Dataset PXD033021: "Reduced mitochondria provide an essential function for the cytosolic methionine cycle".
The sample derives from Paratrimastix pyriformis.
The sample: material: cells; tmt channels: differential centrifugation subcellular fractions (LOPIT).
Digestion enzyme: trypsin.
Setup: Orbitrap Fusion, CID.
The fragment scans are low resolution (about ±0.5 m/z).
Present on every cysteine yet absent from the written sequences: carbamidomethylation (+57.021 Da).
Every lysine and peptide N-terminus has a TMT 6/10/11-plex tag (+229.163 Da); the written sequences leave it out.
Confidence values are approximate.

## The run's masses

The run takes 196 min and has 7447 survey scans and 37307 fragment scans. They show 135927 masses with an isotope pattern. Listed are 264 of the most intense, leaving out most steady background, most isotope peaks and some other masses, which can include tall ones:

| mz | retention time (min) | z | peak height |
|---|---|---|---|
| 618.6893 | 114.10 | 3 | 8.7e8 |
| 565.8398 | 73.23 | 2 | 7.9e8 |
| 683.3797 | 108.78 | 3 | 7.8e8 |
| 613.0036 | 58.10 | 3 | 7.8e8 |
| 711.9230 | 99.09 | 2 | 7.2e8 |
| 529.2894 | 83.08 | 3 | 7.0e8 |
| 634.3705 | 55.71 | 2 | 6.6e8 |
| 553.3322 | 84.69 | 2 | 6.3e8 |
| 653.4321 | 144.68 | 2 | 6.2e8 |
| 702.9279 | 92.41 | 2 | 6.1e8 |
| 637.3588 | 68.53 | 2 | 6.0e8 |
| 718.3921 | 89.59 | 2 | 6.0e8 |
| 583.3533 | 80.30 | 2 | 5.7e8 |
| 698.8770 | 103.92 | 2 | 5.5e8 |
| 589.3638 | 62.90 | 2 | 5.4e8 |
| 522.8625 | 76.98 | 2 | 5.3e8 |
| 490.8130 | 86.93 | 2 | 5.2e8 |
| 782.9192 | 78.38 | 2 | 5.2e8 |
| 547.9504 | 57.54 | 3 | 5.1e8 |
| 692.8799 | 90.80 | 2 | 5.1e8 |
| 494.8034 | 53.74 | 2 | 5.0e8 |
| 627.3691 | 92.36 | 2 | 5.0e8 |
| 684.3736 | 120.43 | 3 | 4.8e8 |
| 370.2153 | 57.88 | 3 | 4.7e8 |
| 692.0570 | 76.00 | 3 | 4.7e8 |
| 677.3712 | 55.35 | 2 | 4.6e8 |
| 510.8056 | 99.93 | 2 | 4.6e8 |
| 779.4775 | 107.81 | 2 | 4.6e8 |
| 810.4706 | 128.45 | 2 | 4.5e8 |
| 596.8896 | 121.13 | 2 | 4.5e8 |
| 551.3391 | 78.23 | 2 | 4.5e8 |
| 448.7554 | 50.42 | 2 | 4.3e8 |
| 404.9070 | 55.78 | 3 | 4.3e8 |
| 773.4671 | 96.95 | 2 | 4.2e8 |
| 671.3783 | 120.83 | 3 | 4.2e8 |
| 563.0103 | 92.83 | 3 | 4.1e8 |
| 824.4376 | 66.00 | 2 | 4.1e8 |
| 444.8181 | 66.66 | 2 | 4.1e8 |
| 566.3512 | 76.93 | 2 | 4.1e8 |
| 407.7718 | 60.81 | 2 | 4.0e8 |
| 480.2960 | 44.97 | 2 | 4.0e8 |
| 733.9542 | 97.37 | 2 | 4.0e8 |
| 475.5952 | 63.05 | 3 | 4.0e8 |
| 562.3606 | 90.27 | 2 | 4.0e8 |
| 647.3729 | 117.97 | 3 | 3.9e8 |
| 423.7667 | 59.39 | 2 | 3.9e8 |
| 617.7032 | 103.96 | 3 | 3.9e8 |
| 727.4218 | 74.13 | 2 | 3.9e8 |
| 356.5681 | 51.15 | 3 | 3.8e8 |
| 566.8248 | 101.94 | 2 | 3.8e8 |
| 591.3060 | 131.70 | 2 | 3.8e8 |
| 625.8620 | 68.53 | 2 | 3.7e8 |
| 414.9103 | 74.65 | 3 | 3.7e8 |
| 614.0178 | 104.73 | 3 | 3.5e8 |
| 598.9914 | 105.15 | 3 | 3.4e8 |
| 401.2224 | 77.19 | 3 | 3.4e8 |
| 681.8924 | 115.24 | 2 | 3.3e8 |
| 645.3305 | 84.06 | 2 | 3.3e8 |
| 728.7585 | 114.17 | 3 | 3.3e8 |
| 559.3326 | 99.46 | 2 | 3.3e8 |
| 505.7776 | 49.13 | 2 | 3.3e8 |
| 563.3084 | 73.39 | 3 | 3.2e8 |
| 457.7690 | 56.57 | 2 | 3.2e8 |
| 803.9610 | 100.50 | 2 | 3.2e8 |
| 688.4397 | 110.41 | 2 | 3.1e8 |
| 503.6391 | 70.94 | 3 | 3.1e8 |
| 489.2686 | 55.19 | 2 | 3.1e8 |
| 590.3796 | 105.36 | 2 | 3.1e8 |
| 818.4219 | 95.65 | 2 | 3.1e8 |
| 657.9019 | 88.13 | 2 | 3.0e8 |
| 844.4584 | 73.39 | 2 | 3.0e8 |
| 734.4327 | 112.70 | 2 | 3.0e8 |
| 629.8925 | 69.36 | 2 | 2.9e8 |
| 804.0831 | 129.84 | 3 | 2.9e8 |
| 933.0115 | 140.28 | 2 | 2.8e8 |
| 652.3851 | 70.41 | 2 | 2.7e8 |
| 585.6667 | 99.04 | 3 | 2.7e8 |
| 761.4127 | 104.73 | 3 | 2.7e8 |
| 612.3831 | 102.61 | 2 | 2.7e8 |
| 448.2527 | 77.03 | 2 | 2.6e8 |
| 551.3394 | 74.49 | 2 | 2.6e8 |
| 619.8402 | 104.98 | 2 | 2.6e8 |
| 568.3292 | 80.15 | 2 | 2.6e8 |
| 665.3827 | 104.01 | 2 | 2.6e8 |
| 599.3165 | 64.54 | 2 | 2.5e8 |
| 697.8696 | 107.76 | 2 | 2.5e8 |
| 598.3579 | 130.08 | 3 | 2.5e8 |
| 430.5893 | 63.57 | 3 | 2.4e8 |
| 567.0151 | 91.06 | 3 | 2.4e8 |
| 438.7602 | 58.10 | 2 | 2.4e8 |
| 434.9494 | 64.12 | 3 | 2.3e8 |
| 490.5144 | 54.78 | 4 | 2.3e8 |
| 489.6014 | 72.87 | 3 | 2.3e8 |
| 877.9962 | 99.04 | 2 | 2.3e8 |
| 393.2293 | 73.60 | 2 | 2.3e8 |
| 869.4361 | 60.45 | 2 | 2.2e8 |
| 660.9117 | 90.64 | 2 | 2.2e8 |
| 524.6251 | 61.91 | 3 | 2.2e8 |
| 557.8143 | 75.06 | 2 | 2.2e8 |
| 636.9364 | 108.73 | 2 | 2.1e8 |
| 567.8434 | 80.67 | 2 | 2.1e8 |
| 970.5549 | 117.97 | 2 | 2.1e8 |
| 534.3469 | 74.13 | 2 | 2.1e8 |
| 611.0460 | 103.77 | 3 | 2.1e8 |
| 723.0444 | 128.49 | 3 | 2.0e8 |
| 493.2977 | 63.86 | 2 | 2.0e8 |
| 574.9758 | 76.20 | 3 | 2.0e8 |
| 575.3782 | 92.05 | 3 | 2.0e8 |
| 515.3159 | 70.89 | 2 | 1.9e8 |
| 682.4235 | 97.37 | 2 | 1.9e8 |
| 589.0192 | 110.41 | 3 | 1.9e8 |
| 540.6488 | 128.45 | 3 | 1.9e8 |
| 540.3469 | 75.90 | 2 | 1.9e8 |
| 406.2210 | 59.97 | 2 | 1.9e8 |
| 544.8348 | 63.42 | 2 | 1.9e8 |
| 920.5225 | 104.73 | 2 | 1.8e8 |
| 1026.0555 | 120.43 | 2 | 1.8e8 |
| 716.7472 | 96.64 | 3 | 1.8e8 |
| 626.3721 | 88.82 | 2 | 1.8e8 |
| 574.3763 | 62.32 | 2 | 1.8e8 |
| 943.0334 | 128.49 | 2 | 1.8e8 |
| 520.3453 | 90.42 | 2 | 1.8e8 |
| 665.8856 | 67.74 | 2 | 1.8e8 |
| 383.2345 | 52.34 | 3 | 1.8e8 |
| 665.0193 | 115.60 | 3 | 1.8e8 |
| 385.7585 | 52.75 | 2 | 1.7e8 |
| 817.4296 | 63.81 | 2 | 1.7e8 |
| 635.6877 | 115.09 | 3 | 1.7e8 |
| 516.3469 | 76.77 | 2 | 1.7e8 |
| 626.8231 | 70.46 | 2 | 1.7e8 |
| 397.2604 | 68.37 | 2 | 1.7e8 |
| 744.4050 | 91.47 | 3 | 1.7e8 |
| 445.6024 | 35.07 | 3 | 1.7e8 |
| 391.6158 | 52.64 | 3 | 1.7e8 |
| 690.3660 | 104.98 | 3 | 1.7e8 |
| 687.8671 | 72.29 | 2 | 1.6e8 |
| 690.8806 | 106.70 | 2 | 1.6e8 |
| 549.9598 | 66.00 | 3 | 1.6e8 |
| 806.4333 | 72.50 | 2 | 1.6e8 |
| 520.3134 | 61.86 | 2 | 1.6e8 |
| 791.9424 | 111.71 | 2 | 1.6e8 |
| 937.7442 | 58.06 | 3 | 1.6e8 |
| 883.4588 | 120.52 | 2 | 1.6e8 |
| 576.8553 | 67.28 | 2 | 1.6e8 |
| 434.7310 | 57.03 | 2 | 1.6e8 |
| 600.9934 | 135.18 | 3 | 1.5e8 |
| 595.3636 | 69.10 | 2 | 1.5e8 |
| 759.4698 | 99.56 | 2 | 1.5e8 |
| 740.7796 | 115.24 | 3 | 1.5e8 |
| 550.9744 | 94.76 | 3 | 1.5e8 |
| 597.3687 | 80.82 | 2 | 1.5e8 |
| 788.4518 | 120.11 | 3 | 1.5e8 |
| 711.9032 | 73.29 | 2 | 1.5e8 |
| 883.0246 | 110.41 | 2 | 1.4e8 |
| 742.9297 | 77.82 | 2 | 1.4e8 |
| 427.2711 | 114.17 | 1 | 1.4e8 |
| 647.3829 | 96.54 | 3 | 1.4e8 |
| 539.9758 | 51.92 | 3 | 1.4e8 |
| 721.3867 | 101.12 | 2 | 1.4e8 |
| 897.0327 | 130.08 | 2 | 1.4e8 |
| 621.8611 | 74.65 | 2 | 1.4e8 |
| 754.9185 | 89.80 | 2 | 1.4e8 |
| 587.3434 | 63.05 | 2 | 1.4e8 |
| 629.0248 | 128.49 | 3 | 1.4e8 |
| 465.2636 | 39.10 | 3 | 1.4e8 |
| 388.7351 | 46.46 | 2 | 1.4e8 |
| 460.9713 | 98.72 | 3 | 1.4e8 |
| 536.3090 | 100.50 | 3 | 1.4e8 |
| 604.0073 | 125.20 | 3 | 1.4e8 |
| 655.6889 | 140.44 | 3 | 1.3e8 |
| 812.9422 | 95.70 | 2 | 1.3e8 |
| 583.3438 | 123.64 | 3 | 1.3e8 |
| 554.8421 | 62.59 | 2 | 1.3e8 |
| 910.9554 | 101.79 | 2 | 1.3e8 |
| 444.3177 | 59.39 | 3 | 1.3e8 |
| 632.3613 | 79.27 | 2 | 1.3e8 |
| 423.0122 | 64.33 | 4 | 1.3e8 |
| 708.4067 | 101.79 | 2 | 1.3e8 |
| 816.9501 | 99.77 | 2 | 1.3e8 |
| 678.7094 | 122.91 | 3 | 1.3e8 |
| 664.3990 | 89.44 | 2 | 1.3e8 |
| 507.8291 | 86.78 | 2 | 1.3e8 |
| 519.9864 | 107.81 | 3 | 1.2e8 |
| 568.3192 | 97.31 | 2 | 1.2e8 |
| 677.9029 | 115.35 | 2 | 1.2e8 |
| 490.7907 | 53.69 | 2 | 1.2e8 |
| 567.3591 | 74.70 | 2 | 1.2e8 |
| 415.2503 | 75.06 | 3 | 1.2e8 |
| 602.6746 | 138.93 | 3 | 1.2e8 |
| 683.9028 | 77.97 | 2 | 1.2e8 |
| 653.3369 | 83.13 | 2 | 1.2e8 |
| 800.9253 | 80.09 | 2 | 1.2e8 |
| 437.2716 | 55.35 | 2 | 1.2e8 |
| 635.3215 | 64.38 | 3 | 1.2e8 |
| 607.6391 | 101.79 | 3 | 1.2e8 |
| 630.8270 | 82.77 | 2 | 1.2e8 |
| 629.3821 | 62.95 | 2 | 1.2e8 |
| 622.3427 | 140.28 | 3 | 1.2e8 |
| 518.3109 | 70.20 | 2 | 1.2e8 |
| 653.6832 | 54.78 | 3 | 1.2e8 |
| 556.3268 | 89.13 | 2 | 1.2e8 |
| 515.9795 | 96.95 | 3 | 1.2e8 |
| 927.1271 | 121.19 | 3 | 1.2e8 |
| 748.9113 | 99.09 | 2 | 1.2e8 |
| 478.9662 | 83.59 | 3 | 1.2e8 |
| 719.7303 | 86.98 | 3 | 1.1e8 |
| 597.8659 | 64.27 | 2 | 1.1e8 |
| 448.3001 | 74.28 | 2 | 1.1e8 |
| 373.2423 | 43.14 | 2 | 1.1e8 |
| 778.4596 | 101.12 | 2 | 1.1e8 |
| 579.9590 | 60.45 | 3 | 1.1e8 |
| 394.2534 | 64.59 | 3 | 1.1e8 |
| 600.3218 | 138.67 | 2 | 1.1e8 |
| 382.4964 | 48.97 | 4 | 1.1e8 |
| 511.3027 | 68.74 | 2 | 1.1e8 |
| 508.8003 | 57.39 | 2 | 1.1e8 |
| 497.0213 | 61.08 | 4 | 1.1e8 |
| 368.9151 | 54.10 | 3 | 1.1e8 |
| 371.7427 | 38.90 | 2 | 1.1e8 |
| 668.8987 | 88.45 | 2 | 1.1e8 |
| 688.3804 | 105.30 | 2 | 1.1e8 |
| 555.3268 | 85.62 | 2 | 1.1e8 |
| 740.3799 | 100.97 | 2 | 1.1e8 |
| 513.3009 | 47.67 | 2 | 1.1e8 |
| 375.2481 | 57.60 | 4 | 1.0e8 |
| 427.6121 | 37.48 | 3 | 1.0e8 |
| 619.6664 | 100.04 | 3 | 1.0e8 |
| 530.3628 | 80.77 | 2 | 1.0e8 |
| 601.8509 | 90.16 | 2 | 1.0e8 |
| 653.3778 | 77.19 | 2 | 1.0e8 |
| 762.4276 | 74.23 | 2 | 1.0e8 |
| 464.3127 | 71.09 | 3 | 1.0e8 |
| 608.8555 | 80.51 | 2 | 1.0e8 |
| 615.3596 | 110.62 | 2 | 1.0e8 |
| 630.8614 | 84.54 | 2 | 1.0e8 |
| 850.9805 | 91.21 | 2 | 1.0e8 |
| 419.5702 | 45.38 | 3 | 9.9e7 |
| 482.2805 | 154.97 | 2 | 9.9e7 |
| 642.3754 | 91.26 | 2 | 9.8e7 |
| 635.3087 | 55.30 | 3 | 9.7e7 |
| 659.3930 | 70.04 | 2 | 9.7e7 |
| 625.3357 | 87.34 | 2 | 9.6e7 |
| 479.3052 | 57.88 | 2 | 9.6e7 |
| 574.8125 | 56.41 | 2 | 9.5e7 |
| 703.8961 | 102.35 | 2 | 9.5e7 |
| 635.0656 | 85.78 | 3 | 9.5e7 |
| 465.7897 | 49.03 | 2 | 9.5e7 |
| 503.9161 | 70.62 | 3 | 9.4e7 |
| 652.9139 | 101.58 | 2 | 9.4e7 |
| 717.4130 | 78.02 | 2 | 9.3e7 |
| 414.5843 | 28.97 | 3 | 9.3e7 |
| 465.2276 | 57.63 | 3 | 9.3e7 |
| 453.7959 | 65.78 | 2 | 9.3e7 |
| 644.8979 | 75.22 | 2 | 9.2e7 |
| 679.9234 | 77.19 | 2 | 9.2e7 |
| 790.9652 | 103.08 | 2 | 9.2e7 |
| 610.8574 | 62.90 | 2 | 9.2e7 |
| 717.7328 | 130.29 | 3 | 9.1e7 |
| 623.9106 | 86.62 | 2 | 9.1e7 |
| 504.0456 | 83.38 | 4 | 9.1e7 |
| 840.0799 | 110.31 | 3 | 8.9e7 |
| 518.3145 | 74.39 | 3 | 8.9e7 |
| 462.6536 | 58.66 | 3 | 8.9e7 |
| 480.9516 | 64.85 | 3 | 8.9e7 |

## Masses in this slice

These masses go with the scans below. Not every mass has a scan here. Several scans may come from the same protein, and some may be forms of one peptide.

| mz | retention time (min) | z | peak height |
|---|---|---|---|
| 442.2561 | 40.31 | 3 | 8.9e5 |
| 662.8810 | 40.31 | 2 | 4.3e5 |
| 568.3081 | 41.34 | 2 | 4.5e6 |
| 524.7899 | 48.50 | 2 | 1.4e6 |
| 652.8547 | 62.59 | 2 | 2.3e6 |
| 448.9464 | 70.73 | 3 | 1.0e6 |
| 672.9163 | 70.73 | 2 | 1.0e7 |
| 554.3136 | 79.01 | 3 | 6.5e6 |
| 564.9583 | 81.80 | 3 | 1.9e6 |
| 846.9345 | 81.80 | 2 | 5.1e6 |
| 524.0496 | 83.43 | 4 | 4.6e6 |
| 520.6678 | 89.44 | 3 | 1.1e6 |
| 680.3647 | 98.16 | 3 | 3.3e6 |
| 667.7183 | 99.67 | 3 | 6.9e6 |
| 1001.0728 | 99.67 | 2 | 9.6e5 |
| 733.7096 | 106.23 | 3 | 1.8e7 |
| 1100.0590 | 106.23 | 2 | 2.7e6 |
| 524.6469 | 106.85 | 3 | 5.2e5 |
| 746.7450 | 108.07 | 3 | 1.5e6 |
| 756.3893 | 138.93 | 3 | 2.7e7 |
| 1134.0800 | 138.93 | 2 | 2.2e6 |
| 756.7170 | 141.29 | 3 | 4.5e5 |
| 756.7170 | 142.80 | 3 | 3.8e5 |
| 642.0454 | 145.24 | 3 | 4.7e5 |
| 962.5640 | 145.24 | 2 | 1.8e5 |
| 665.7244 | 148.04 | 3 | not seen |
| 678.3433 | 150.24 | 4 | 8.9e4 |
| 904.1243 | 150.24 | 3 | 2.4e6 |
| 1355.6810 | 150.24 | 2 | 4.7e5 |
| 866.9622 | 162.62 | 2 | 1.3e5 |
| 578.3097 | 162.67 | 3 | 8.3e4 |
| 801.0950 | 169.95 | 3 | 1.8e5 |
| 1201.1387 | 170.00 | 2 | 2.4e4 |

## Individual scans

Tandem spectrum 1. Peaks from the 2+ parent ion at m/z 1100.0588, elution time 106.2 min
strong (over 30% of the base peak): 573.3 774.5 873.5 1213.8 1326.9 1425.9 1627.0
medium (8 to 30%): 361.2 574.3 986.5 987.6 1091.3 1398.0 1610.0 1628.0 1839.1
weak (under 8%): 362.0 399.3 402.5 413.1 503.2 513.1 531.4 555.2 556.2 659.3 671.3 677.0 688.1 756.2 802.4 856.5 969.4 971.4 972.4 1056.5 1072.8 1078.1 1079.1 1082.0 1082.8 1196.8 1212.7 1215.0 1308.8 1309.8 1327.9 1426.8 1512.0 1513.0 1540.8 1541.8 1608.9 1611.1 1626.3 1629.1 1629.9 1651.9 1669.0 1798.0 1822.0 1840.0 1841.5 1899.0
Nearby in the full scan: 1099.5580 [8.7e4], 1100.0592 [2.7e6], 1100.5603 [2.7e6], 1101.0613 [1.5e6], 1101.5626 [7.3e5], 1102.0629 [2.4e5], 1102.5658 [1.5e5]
Peptide matches: {"ATEQDVNLIIANDPDADR": "almost certain"}
Fragment ions: y3 at 361.2, y3 M+1 at 362.0, b2 at 402.5, b3 at 531.4, y5 at 573.3, y5 M+1 at 574.3, b5 at 774.5, y7 at 802.4, y8 at 873.5, y9 at 986.5, b7 at 987.6, a8 at 1072.8, b8-H2O at 1082.8, parent-H2O²⁺ at 1091.3, y11 at 1212.7, b9 at 1213.8, b9 M+1 at 1215.0, b10 or y12 at 1326.9, b11 at 1398.0, y13 at 1425.9, y13 M+1 at 1426.8, b12 at 1512.0, b12 M+1 at 1513.0, y14 at 1540.8, y14 M+1 at 1541.8, b13-H2O at 1608.9, b13-NH3 at 1610.0, b13-NH3 M+1 at 1611.1, b13 at 1627.0, b13 M+1 at 1628.0, y15-NH3 at 1651.9, y15 at 1669.0, b15-NH3 at 1822.0, b15 at 1839.1, b15 M+1 at 1840.0, y17 at 1899.0

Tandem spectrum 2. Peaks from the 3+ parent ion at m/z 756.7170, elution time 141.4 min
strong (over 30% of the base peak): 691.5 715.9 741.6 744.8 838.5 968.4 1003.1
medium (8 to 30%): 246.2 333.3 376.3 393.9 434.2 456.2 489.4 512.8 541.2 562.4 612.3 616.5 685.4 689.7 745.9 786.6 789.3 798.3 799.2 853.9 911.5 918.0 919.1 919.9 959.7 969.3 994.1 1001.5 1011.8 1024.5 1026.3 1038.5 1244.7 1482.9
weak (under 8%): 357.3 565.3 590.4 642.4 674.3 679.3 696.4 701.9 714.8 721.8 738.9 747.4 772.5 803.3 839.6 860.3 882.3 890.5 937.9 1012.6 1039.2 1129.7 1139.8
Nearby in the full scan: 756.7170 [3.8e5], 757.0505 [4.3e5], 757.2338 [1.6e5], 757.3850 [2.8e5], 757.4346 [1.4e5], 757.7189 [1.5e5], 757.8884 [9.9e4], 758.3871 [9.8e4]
Peptide matches: {"DPVAEGLLDQYFQ[+0.9840]QTSAR": "highly likely"}
Fragment ions: y2 at 246.2, y3 at 333.3, y4 at 434.2, b8²⁺ at 512.8, b3 at 541.2, y5 at 562.4, y9²⁺ at 565.3, b4 at 612.3, y6-NH3 at 674.3, y11²⁺ at 679.3, y6 at 691.5, b11²⁺ at 715.9, b5 at 741.6, b12²⁺ at 789.3, b6 at 798.3, b6 M+1 at 799.2, y7 at 838.5, y7 M+1 at 839.6, b13²⁺ at 853.9, b7 at 911.5, b14²⁺ at 918.0, b15-H2O²⁺ at 959.7, b15²⁺ at 968.4, y8 at 1001.5, b16-H2O²⁺ at 1003.1, b16²⁺ at 1011.8, b8 at 1024.5, b17-H2O²⁺ at 1038.5, y9 at 1129.7, b9 at 1139.8, y10 at 1244.7

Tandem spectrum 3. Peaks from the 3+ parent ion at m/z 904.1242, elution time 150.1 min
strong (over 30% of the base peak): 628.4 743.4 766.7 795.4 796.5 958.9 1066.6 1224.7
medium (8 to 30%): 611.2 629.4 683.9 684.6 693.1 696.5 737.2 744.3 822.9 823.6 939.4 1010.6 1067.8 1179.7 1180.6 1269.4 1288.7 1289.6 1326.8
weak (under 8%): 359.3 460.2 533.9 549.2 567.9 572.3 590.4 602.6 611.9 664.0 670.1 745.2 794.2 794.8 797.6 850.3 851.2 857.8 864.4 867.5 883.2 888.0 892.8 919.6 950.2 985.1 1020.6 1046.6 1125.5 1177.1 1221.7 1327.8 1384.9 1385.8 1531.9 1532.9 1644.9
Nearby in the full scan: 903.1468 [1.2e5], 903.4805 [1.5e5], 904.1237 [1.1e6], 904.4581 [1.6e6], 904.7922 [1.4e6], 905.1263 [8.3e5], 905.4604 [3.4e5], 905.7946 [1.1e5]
Peptide matches: {"YGVFVPQNSYFLCYDPATIAR": "almost certain"}
Fragment ions: y3 at 359.3, y9²⁺ at 533.9, y10²⁺ at 590.4, y6 at 628.4, y6 M+1 at 629.4, y11²⁺ at 664.0, b10-H2O²⁺ at 683.9, b10²⁺ at 693.1, b4 at 696.5, y7 at 743.4, y7 M+1 at 744.3, b11²⁺ at 766.7, b5 at 795.4, b5 M+1 at 796.5, b12²⁺ at 822.9, y16²⁺ at 958.9, b7 at 1020.6, y9 at 1066.6, y9 M+1 at 1067.8, y10 at 1179.7, y10 M+1 at 1180.6, b9 at 1221.7, y11 at 1326.8, y11 M+1 at 1327.8, b10 at 1384.9, b10 M+1 at 1385.8, b11 at 1531.9, b12 at 1644.9

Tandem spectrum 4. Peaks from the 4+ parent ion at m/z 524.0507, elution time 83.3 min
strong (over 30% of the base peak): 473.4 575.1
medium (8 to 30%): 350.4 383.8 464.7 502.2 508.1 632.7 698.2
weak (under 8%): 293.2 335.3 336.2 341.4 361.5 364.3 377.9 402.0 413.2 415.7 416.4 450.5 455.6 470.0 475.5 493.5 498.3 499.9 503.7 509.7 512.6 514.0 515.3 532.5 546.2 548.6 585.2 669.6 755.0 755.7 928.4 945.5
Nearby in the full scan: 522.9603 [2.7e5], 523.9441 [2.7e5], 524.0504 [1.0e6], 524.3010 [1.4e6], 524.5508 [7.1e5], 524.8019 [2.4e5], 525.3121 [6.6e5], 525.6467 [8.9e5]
Peptide matches: {"MHSNMDPLLRPPVK": "almost certain"}
Fragment ions: b4²⁺ at 350.4, y8³⁺ at 383.8, b5²⁺ at 415.7, b6²⁺ at 473.4, y2 at 475.5, b2 at 498.3, b11-H2O³⁺ at 502.2, b11³⁺ at 508.1, y8²⁺ at 575.1, y9²⁺ at 632.7, y4 at 669.6, y10²⁺ at 698.2, b6 at 945.5

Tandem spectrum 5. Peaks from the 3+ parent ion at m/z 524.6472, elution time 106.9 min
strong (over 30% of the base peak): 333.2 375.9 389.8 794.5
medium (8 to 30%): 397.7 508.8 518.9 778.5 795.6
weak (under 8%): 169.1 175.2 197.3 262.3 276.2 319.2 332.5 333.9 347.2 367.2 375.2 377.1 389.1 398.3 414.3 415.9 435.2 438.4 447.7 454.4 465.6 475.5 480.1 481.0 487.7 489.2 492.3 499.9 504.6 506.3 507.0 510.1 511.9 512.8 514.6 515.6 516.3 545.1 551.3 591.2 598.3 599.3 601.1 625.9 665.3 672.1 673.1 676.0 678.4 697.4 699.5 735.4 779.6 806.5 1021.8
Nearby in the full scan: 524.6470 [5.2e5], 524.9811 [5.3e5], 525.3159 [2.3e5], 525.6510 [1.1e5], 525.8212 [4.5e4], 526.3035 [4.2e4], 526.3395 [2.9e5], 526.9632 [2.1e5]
Peptide matches: {"LAHNIPVYLFR": "almost certain"}
Fragment ions: b3²⁺ at 276.2, b4²⁺ at 333.2, b5²⁺ at 389.8, y6²⁺ at 397.7, b2 at 414.3, parent-H2O³⁺ at 518.9, b3 at 551.3, y4 at 598.3, y4 M+1 at 599.3, b9²⁺ at 625.9, b4 at 665.3, y5 at 697.4, b5 at 778.5, b5 M+1 at 779.6, y6 at 794.5, y6 M+1 at 795.6

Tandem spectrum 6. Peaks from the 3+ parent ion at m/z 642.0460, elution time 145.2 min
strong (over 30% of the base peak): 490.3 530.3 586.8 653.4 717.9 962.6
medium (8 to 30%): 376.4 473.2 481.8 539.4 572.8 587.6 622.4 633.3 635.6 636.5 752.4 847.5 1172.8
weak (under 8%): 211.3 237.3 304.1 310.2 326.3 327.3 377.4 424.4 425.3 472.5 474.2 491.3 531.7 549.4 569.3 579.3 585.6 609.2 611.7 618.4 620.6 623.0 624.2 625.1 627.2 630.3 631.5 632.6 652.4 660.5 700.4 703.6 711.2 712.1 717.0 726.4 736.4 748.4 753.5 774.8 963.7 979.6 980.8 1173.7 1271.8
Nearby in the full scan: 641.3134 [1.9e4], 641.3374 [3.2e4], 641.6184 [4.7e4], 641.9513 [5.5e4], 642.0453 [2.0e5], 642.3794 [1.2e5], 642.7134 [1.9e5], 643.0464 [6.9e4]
Peptide matches: {"YLELVDPLVYNK": "almost certain"}
Fragment ions: y1 at 376.4, y1 M+1 at 377.4, y6²⁺ or b6²⁺ at 481.8, y2 at 490.3, y2 M+1 at 491.3, b7²⁺ at 530.3, y7²⁺ at 539.4, b8²⁺ at 586.8, b3 or y3-H2O at 635.6, y3 at 653.4, b10²⁺ at 717.9, b4 at 748.4, y4 at 752.4, y4 M+1 at 753.5, b5 at 847.5, y6 or b6 at 962.6, b8 at 1172.8, b8 M+1 at 1173.7, b9 at 1271.8

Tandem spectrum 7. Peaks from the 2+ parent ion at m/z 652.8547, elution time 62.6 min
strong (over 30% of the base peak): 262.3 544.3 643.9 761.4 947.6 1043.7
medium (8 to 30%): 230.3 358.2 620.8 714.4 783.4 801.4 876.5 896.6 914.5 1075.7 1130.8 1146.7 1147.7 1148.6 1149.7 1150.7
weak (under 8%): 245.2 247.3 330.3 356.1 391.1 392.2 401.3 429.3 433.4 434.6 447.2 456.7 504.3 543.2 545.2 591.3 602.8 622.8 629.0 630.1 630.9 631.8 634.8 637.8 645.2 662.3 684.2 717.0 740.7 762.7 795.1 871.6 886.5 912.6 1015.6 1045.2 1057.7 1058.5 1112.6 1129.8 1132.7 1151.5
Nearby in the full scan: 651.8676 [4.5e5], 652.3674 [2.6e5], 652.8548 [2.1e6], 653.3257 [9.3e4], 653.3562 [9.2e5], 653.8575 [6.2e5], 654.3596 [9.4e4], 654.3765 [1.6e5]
Peptide matches: {"QADVASLESR": "almost certain"}
Fragment ions: y2-NH3 at 245.2, y2 at 262.3, a1 at 330.3, b1 at 358.2, y3 at 391.1, a2 at 401.3, b2 at 429.3, y4 at 504.3, b3 at 544.3, b3 M+1 at 545.2, y5 at 591.3, parent-H2O²⁺ at 643.9, y6 at 662.3, b5 at 714.4, y7 at 761.4, b6-H2O at 783.4, b6 at 801.4, y8 at 876.5, a7 at 886.5, b7-H2O at 896.6, b7 at 914.5, y9 at 947.6, a8 at 1015.6, b8 at 1043.7, b9-H2O at 1112.6, b9 at 1130.8

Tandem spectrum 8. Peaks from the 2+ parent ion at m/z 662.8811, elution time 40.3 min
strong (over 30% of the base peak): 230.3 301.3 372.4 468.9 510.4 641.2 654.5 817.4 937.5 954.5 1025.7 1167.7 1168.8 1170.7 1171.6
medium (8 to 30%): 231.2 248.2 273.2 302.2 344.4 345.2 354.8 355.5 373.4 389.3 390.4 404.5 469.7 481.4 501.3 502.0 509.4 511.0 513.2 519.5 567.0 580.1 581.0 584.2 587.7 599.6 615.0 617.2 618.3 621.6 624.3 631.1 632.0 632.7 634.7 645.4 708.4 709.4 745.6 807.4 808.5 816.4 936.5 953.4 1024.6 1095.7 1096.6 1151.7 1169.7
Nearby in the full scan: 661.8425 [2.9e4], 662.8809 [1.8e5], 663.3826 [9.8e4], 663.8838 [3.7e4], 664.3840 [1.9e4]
Peptide matches: {"AAHAQVETLR": "almost certain"}
Fragment ions: a1 at 273.2, b1 at 301.3, a2 at 344.4, b2 at 372.4, b2 M+1 at 373.4, y3 at 389.3, b7²⁺ at 468.9, a3 at 481.4, y4-NH3 at 501.3, b3 at 509.4, y5 at 617.2, b5 at 708.4, y6 at 745.6, b6 at 807.4, y7 at 816.4, b7 at 936.5, y8 at 953.4, y9 at 1024.6

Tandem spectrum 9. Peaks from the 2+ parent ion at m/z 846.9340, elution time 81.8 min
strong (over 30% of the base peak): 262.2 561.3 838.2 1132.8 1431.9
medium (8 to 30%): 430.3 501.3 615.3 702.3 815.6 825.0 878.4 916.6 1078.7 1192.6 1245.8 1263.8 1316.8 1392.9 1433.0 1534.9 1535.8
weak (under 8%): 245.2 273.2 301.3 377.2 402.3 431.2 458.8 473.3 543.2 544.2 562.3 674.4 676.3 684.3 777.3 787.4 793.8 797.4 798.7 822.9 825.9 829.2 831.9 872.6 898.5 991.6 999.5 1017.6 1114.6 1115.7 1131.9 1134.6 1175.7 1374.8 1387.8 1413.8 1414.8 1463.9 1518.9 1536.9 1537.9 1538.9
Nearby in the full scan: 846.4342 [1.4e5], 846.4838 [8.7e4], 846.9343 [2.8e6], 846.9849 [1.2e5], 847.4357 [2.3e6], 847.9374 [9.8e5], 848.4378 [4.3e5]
Peptide matches: {"AEANSLTTDLADSR": "almost certain"}
Fragment ions: y2-NH3 at 245.2, y2 at 262.2, a1 at 273.2, b1 at 301.3, y3 at 377.2, a2 at 402.3, b2 at 430.3, a3 at 473.3, b3 at 501.3, y5-H2O at 543.2, y5 at 561.3, y5 M+1 at 562.3, b4 at 615.3, a5 at 674.4, y6 at 676.3, b5-H2O at 684.3, b5 at 702.3, y7 at 777.3, a6 at 787.4, b6-H2O at 797.4, b6 at 815.6, parent-H2O²⁺ at 838.2, y8 at 878.4, b7-H2O at 898.5, b7 at 916.6, y9 at 991.6, b8-H2O at 999.5, b8 at 1017.6, y10 at 1078.7, b9-H2O at 1114.6, b9 at 1132.8, y11-NH3 at 1175.7, y11 at 1192.6, b10 at 1245.8, y12 at 1263.8, b11 at 1316.8, y13-H2O at 1374.8, y13 at 1392.9, b12-H2O at 1413.8, b12-NH3 at 1414.8, b12 at 1431.9, b12 M+1 at 1433.0, b13 at 1518.9

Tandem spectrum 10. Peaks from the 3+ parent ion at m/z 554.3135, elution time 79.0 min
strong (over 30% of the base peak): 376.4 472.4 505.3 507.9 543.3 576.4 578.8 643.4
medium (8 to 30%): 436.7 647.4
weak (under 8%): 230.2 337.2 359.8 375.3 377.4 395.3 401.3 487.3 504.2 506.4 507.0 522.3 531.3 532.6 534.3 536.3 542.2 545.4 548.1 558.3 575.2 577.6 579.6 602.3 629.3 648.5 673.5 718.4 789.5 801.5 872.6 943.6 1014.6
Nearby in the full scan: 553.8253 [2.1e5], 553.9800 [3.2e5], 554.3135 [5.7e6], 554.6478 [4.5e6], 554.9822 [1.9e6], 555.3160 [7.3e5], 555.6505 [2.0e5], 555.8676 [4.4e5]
Peptide matches: {"DSVAAQAAAAAEK": "almost certain"}
Fragment ions: b5²⁺ at 337.2, y1 at 376.4, y1 M+1 at 377.4, b6²⁺ at 401.3, b7²⁺ at 436.7, b8²⁺ at 472.4, y2-H2O at 487.3, y2 at 505.3, y2 M+1 at 506.4, b9²⁺ at 507.9, b10²⁺ at 543.3, y3 at 576.4, b11²⁺ at 578.8, b12²⁺ at 643.4, y4 at 647.4, y4 M+1 at 648.5, y5 at 718.4, b7 at 872.6

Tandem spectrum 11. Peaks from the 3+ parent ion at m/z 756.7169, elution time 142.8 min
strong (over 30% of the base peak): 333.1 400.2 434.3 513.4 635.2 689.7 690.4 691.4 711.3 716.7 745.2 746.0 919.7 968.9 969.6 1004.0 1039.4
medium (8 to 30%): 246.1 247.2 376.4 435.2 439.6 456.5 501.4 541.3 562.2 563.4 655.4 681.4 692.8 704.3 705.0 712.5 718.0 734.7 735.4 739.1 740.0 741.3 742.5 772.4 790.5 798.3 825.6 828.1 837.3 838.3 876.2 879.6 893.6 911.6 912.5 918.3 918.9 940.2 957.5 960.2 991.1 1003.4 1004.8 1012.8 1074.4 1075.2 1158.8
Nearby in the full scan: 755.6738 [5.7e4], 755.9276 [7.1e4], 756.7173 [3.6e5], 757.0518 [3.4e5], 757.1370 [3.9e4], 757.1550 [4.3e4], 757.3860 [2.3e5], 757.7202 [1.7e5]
The same precursor as scan 2. A modification may sit on another residue here, which would move the fragments between the two sites. Shared peaks include that scan's b6, b7, b14²⁺, b15²⁺, y2, y3, y4 and y5.
Peptide matches: {"DPVAEGLLDQ[+0.9840]YFQQTSAR": "about even"}
Fragment ions: y2 at 246.1, y3 at 333.1, y4 at 434.3, a3 at 513.4, b3 at 541.3, y5 at 562.2, b10²⁺ at 635.2, y6 at 690.4, y6 M+1 at 691.4, b11²⁺ at 716.7, b5 at 741.3, b6 at 798.3, y7 at 837.3, b7-H2O at 893.6, b7 at 911.6, b7 M+1 at 912.5, b14²⁺ at 918.3, b15²⁺ at 968.9

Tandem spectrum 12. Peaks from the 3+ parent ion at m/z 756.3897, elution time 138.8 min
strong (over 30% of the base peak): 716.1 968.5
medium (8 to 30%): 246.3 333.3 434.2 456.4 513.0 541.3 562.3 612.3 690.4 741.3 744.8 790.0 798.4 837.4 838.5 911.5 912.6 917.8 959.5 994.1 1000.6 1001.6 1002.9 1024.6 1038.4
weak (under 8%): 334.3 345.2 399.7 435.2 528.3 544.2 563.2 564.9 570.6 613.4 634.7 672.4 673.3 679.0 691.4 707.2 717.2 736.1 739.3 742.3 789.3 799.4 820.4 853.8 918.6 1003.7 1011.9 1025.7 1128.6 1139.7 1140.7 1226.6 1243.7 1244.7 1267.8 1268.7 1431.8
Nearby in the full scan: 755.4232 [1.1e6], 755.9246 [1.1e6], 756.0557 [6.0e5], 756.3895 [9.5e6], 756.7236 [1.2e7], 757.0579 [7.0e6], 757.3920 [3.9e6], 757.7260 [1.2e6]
Against scan 2, this peptide measures about 0.98 Da lighter. The peaks in common include scan 2's b14²⁺, b15²⁺, y2, y3, y4, y5, y9²⁺ and y11²⁺.
Peptide matches: {"DPVAEGLLDQYFQQTSAR": "almost certain"}
Fragment ions: y2 at 246.3, y3 at 333.3, b1 at 345.2, y4 at 434.2, y4 M+1 at 435.2, b7²⁺ at 456.4, b8²⁺ at 513.0, b3 at 541.3, y5 at 562.3, y5 M+1 at 563.2, y9²⁺ at 564.9, b4 at 612.3, b4 M+1 at 613.4, y6-H2O at 672.4, y6-NH3 at 673.3, y11²⁺ at 679.0, y6 at 690.4, y6 M+1 at 691.4, b11²⁺ at 716.1, b5 at 741.3, b5 M+1 at 742.3, b6 at 798.4, b6 M+1 at 799.4, y7-NH3 at 820.4, y7 at 837.4, y7 M+1 at 838.5, b7 at 911.5, b7 M+1 at 912.6, b14²⁺ at 917.8, b15²⁺ at 968.5, y8 at 1000.6, y8 M+1 at 1001.6, b8 at 1024.6, b8 M+1 at 1025.7, y9 at 1128.6, b9 at 1139.7, b9 M+1 at 1140.7, y10 at 1243.7, y10 M+1 at 1244.7, b10 at 1267.8, b10 M+1 at 1268.7

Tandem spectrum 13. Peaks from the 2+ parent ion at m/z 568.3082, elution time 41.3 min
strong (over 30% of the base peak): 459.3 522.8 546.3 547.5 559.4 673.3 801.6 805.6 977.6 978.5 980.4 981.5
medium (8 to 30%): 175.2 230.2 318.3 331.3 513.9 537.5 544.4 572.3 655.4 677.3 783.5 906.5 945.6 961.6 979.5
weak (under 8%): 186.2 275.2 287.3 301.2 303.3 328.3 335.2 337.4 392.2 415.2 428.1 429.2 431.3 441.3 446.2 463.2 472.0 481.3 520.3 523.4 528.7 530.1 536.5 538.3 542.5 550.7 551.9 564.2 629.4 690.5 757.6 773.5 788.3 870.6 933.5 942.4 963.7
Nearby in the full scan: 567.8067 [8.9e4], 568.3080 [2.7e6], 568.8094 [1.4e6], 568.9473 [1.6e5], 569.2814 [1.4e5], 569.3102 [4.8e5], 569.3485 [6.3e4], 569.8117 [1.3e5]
Peptide matches: {"TQLTQCR": "almost certain"}
Fragment ions: y1 at 175.2, a1 at 303.3, y2-NH3 at 318.3, b1 at 331.3, y2 at 335.2, a2 at 431.3, b2-H2O at 441.3, y3-NH3 at 446.2, b2 at 459.3, y3 at 463.2, a3 at 544.4, parent-H2O²⁺ at 559.4, y4 at 564.2, b3 at 572.3, b4-H2O at 655.4, b4 at 673.3, y5 at 677.3, a5 at 773.5, b5-H2O at 783.5, y6-NH3 at 788.3, b5 at 801.6, y6 at 805.6, a6 at 933.5, b6 at 961.6

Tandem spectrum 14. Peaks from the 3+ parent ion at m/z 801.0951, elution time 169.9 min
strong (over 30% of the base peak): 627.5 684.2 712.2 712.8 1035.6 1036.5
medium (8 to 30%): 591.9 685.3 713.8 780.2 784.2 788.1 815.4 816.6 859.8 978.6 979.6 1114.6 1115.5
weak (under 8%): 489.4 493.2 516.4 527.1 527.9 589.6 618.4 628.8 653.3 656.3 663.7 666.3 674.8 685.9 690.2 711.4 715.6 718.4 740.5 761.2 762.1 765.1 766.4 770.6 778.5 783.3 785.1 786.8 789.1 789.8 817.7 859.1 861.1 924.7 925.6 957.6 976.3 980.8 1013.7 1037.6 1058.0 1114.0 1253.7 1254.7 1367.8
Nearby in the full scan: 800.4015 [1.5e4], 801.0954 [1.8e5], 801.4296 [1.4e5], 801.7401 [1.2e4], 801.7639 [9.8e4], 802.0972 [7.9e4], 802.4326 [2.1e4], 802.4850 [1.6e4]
Peptide matches: {"TVLFAYEEAIGYMPADLIR": "almost certain"}
Fragment ions: y4 at 516.4, b8²⁺ at 591.9, b9²⁺ at 627.5, b10²⁺ or y6 at 684.2, b11²⁺ at 712.8, y7 at 815.4, b13²⁺ at 859.8, y8 at 978.6, y8 M+1 at 979.6, y9 at 1035.6, b9 at 1253.7

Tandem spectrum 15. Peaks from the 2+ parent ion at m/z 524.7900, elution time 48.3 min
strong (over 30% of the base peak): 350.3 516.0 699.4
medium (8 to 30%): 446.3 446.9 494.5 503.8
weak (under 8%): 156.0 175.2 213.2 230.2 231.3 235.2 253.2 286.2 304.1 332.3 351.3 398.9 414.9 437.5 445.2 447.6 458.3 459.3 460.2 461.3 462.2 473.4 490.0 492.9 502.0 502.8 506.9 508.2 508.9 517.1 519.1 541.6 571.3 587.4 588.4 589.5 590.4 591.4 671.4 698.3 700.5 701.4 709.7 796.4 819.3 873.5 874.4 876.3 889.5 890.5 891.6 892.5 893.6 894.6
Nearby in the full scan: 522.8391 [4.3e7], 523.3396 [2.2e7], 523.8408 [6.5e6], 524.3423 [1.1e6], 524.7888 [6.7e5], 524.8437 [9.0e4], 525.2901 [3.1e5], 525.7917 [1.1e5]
Peptide matches: {"NNLQPPH": "highly likely"}
Fragment ions: y1 at 156.0, y2-H2O at 235.2, y2 at 253.2, y3 at 350.3, y3 M+1 at 351.3, b2 at 458.3, y4-NH3 at 461.3, parent-H2O²⁺ at 516.0, b3 at 571.3, a4 at 671.4, b4 at 699.4, b4 M+1 at 700.5, b5 at 796.4, b6 at 893.6, b6 M+1 at 894.6

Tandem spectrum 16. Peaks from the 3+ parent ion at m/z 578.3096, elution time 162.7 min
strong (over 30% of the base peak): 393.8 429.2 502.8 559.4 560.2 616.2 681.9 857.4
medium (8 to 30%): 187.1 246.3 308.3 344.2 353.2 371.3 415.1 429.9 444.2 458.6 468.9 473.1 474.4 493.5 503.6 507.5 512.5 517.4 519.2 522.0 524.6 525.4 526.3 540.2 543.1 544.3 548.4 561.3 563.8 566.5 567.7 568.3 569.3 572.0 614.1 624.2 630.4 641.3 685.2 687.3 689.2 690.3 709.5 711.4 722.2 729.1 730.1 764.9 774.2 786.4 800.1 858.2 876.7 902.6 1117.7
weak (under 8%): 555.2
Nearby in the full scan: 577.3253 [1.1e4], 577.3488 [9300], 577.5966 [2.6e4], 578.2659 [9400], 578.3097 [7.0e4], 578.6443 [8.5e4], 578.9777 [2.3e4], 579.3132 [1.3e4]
Peptide matches: {"DTLGAVAFLNMPSPA": "almost certain"}
Fragment ions: y2 at 187.1, y4-H2O at 353.2, y4 at 371.3, b6²⁺ at 393.8, b7²⁺ at 429.2, b8²⁺ at 502.8, b9²⁺ or b3 at 559.4, y6 at 616.2, b11²⁺ at 681.9, b5 at 687.3, b13²⁺ at 774.2, b6 at 786.4, b7 at 857.4, b9 or y11 at 1117.7

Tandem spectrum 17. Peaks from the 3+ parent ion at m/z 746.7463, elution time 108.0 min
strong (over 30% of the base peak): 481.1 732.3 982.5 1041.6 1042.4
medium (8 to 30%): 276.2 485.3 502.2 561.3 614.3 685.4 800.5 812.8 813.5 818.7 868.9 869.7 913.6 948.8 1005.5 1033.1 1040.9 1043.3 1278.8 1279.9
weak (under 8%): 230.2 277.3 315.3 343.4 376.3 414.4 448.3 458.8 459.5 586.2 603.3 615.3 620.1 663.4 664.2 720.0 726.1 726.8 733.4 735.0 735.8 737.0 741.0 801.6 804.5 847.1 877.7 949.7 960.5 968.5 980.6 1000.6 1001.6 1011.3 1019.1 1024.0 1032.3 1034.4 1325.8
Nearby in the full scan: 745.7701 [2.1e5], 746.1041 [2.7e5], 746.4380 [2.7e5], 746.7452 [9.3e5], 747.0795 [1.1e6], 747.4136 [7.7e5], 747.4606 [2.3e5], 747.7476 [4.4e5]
Peptide matches: {"LAAEWLSYDKTPETR": "almost certain"}
Fragment ions: y2 at 276.2, a1 at 315.3, b1 at 343.4, b2 at 414.4, y6²⁺ at 481.1, b3 at 485.3, y4 at 502.2, y5 at 603.3, b4 at 614.3, b4 M+1 at 615.3, y8²⁺ at 620.1, y9²⁺ at 663.4, y10²⁺ at 720.0, b5 at 800.5, b5 M+1 at 801.6, y11²⁺ at 812.8, b10²⁺ at 818.7, b6 at 913.6, y14²⁺ at 948.8, y6 at 960.5, b13²⁺ at 982.5, b7 at 1000.6, b9 at 1278.8, y9 at 1325.8

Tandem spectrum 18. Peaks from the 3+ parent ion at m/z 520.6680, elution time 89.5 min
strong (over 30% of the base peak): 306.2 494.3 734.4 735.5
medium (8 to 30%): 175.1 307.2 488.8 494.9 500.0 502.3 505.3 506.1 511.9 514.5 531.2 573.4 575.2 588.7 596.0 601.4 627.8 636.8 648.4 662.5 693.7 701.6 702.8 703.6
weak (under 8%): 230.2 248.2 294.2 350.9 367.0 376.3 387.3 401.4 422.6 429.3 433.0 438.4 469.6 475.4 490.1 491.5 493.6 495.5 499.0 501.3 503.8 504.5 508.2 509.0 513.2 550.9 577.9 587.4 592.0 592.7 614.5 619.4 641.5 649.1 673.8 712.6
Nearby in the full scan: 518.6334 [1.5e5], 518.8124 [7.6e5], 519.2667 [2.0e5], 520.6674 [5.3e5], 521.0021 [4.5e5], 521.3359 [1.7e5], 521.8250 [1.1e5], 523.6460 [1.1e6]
Peptide matches: {"KLTADLTALR": "highly likely"}
Fragment ions: y1 at 175.1, b5²⁺ at 494.3, b6²⁺ at 550.9, y5 at 573.4, b1 at 587.4, b7²⁺ at 601.4, b8²⁺ at 636.8, b9²⁺ at 693.7

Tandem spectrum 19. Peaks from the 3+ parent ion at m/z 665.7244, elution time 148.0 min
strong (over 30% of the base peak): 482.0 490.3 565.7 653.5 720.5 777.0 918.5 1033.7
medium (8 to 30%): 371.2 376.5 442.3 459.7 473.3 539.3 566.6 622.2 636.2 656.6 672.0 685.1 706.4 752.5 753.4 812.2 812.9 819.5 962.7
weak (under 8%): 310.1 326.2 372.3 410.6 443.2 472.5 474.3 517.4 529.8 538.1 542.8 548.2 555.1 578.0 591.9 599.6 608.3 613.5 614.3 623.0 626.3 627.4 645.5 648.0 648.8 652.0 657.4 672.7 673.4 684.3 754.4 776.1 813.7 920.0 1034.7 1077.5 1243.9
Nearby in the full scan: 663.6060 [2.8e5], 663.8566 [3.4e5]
Against scan 6, this peptide measures about 71.04 Da heavier. Recurring here: that scan's y2, y3, y4 and y7²⁺. Shifted by that mass, divided by the ion's charge: scan 6's b4 to 819.5 (b5 here), b5 to 918.5 (b6 here), b7²⁺ to 565.7 (b8²⁺ here), b8 to 1243.9 (b9 here), b8²⁺ to 622.2 (b9²⁺ here).
Peptide matches: {"AYLELVDPLVYNK": "almost certain"}
Fragment ions: b6²⁺ at 459.7, y2-NH3 or y6-NH3²⁺ at 473.3, y6²⁺ at 482.0, y2 at 490.3, b7²⁺ at 517.4, y7²⁺ at 539.3, b8²⁺ at 565.7, b9²⁺ at 622.2, y9²⁺ at 645.5, y3 at 653.5, b10²⁺ at 672.0, b4 at 706.4, y4 at 752.5, b11²⁺ at 753.4, b5 at 819.5, b6 at 918.5, y6 at 962.7, b7 at 1033.7, b7 M+1 at 1034.7, b9 at 1243.9

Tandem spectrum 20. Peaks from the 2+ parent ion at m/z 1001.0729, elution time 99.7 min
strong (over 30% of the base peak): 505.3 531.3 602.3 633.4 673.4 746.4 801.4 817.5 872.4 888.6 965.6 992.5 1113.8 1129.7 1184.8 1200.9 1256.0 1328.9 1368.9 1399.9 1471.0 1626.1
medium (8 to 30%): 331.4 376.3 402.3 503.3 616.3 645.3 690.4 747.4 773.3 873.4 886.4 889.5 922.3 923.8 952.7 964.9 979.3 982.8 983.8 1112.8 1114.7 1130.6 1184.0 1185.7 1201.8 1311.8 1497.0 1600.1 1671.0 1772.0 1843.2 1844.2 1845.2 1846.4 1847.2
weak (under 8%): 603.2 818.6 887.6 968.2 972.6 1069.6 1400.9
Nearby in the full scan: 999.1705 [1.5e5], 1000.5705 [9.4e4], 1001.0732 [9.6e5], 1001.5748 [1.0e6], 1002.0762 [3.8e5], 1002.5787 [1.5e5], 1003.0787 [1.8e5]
Peptide matches: {"TAEAAQAQLAALQEK": "almost certain"}
Fragment ions: b1 at 331.4, y1 at 376.3, b2 at 402.3, a3 at 503.3, y2 at 505.3, b3 at 531.3, b4 at 602.3, b4 M+1 at 603.2, y3-NH3 at 616.3, y3 at 633.4, a5 at 645.3, b5 at 673.4, y4 at 746.4, y4 M+1 at 747.4, a6 at 773.3, b6 at 801.4, y5 at 817.5, y5 M+1 at 818.6, b7 at 872.4, b7 M+1 at 873.4, y6 at 888.6, y6 M+1 at 889.5, a8 at 972.6, parent-H2O²⁺ at 992.5, y8-NH3 at 1112.8, b9 at 1113.8, b9 M+1 at 1114.7, y8 at 1129.7, y8 M+1 at 1130.6, b10 at 1184.8, b10 M+1 at 1185.7, y9 at 1200.9, y9 M+1 at 1201.8, b11 at 1256.0, y10-NH3 at 1311.8, y10 at 1328.9, b12 at 1368.9, y11 at 1399.9, y11 M+1 at 1400.9, y12 at 1471.0, b13 at 1497.0, y13 at 1600.1, b14 at 1626.1, y14 at 1671.0

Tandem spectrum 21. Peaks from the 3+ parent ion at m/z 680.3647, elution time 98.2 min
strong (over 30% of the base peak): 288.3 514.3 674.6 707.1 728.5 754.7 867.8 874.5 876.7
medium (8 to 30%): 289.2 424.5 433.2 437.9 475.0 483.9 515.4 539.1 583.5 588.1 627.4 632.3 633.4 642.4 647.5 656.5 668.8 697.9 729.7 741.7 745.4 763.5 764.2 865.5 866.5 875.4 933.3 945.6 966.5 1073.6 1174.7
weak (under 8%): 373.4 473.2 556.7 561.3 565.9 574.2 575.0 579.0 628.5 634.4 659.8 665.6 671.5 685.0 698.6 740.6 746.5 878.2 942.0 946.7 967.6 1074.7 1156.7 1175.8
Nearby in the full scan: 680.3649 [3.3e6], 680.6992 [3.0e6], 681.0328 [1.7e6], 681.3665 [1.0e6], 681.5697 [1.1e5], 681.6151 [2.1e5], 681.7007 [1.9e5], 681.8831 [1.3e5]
Peptide matches: {"EMAALEAQTHTIPELR": "almost certain"}
Fragment ions: y2 at 288.3, y7²⁺ at 433.2, b6²⁺ at 437.9, y8-H2O²⁺ at 475.0, y8²⁺ at 483.9, y4 at 514.3, y4 M+1 at 515.4, b3 at 561.3, b9-H2O²⁺ at 579.0, y10²⁺ at 583.5, b9²⁺ at 588.1, y5 at 627.4, y5 M+1 at 628.5, b4 at 632.3, b4 M+1 at 633.4, b10-H2O²⁺ at 647.5, b10²⁺ at 656.5, parent-H2O³⁺ at 674.6, b11-H2O²⁺ at 697.9, b11²⁺ at 707.1, y6 at 728.5, y6 M+1 at 729.7, b5 at 745.4, b5 M+1 at 746.5, b12-H2O²⁺ at 754.7, b12²⁺ at 763.5, y7 at 865.5, b6 at 874.5, b6 M+1 at 875.4, b14²⁺ at 876.7, b15²⁺ at 933.3, b7 at 945.6, b7 M+1 at 946.7, y8 at 966.5, y8 M+1 at 967.6, b8 at 1073.6, b8 M+1 at 1074.7, b9-H2O at 1156.7, b9 at 1174.7, b9 M+1 at 1175.8

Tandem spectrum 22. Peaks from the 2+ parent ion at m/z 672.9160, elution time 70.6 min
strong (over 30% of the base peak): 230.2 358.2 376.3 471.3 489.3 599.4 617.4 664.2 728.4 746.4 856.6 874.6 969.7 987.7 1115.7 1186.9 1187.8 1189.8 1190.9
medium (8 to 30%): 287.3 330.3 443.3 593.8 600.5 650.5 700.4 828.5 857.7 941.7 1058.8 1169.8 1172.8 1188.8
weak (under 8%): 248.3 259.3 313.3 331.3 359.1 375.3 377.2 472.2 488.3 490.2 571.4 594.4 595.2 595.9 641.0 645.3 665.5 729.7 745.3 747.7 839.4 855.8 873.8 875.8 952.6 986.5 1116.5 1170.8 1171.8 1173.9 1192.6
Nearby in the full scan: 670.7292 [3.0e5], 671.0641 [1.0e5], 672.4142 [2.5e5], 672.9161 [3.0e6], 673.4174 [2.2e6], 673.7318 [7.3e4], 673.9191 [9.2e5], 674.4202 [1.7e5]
Peptide matches: {"GALQEQIK": "almost certain"}
Fragment ions: a1 at 259.3, b1 at 287.3, a2 at 330.3, b2 at 358.2, b2 M+1 at 359.1, y1 at 376.3, y1 M+1 at 377.2, a3 at 443.3, b3 at 471.3, b3 M+1 at 472.2, y2 at 489.3, y2 M+1 at 490.2, a4 at 571.4, b4 at 599.4, y3 at 617.4, parent-H2O²⁺ at 664.2, a5 at 700.4, b5 at 728.4, y4 at 746.4, a6 at 828.5, b6 at 856.6, b6 M+1 at 857.7, y5 at 874.6, a7 at 941.7, b7-NH3 at 952.6, b7 at 969.7, y6 at 987.7, y7 at 1058.8

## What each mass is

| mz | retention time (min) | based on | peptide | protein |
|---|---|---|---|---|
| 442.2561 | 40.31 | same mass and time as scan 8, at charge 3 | AAHAQVETLR | Uncharacterized protein (A0ABQ8UGV2) |
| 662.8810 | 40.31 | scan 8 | AAHAQVETLR | Uncharacterized protein (A0ABQ8UGV2) |
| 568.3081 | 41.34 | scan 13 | TQLTQCR | Uncharacterized protein (A0ABQ8UGV2) |
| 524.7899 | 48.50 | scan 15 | NNLQPPH | Phosphoglucomutase (A0ABQ8UQT0) |
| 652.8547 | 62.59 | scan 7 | QADVASLESR | Uncharacterized protein (A0ABQ8UGV2) |
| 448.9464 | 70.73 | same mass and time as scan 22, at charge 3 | GALQEQIK | Uncharacterized protein (A0ABQ8UGV2) |
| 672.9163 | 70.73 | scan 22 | GALQEQIK | Uncharacterized protein (A0ABQ8UGV2) |
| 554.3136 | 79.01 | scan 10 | DSVAAQAAAAAEK | Uncharacterized protein (A0ABQ8UGV2) |
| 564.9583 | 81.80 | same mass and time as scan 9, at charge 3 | AEANSLTTDLADSR | Uncharacterized protein (A0ABQ8UGV2) |
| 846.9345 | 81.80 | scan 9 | AEANSLTTDLADSR | Uncharacterized protein (A0ABQ8UGV2) |
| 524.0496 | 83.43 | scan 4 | MHSNMDPLLRPPVK | Phosphoglucomutase (A0ABQ8UQT0) |
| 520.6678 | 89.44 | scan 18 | KLTADLTALR | Uncharacterized protein (A0ABQ8UGV2) |
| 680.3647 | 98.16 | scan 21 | EMAALEAQTHTIPELR | Uncharacterized protein (A0ABQ8UGV2) |
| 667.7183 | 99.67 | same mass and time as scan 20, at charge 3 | TAEAAQAQLAALQEK | Uncharacterized protein (A0ABQ8UGV2) |
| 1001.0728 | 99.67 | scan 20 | TAEAAQAQLAALQEK | Uncharacterized protein (A0ABQ8UGV2) |
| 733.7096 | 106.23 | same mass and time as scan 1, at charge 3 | ATEQDVNLIIANDPDADR | Phosphoglucomutase (A0ABQ8UQT0) |
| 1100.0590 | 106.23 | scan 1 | ATEQDVNLIIANDPDADR | Phosphoglucomutase (A0ABQ8UQT0) |
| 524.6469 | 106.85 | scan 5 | LAHNIPVYLFR | Phosphoglucomutase (A0ABQ8UQT0) |
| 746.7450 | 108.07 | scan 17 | LAAEWLSYDKTPETR | Phosphoglucomutase (A0ABQ8UQT0) |
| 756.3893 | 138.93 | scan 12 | DPVAEGLLDQYFQQTSAR | Phosphoglucomutase (A0ABQ8UQT0) |
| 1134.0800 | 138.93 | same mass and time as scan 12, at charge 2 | DPVAEGLLDQYFQQTSAR | Phosphoglucomutase (A0ABQ8UQT0) |
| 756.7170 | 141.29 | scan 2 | DPVAEGLLDQYFQ[+0.9840]QTSAR | Phosphoglucomutase (A0ABQ8UQT0) |
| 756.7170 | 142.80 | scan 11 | DPVAEGLLDQ[+0.9840]YFQQTSAR (uncertain) | Phosphoglucomutase (A0ABQ8UQT0), if the peptide is right |
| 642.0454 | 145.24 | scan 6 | YLELVDPLVYNK | Phosphoglucomutase (A0ABQ8UQT0) |
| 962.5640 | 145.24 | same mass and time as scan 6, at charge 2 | YLELVDPLVYNK | Phosphoglucomutase (A0ABQ8UQT0) |
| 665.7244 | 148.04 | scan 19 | AYLELVDPLVYNK | Phosphoglucomutase (A0ABQ8UQT0) |
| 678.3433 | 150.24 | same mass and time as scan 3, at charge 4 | YGVFVPQNSYFLCYDPATIAR | Phosphoglucomutase (A0ABQ8UQT0) |
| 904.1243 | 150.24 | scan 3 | YGVFVPQNSYFLCYDPATIAR | Phosphoglucomutase (A0ABQ8UQT0) |
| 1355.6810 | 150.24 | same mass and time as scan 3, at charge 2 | YGVFVPQNSYFLCYDPATIAR | Phosphoglucomutase (A0ABQ8UQT0) |
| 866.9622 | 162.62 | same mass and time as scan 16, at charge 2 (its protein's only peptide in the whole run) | DTLGAVAFLNMPSPA | Uncharacterized protein (A0ABQ8UKM1) (rests on one peptide) |
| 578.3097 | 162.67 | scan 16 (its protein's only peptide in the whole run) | DTLGAVAFLNMPSPA | Uncharacterized protein (A0ABQ8UKM1) (rests on one peptide) |
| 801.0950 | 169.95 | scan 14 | TVLFAYEEAIGYMPADLIR | Phosphoglucomutase (A0ABQ8UQT0) |
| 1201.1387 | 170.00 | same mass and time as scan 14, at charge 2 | TVLFAYEEAIGYMPADLIR | Phosphoglucomutase (A0ABQ8UQT0) |

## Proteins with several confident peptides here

- Scans 1, 2, 3, 4, 5, 6, 12, 14, 15, 17 and 19: 10 peptides of Phosphoglucomutase (PAPYR_2084, A0ABQ8UQT0). These scans cover residues 10-24, 79-91, 115-125, 205-222, 226-239, 300-317, 403-421, 457-477 and 591-597 of its 597 residues. Scan 11 may belong here too.
- Scans 7, 8, 9, 10, 13, 18, 20, 21 and 22: 9 peptides of Uncharacterized protein (PAPYR_6897, A0ABQ8UGV2). These scans cover residues 1405-1420, 1539-1548, 1587-1596, 1643-1649, 1716-1728, 2011-2025, 2056-2079 and 2118-2125 of its 2137 residues.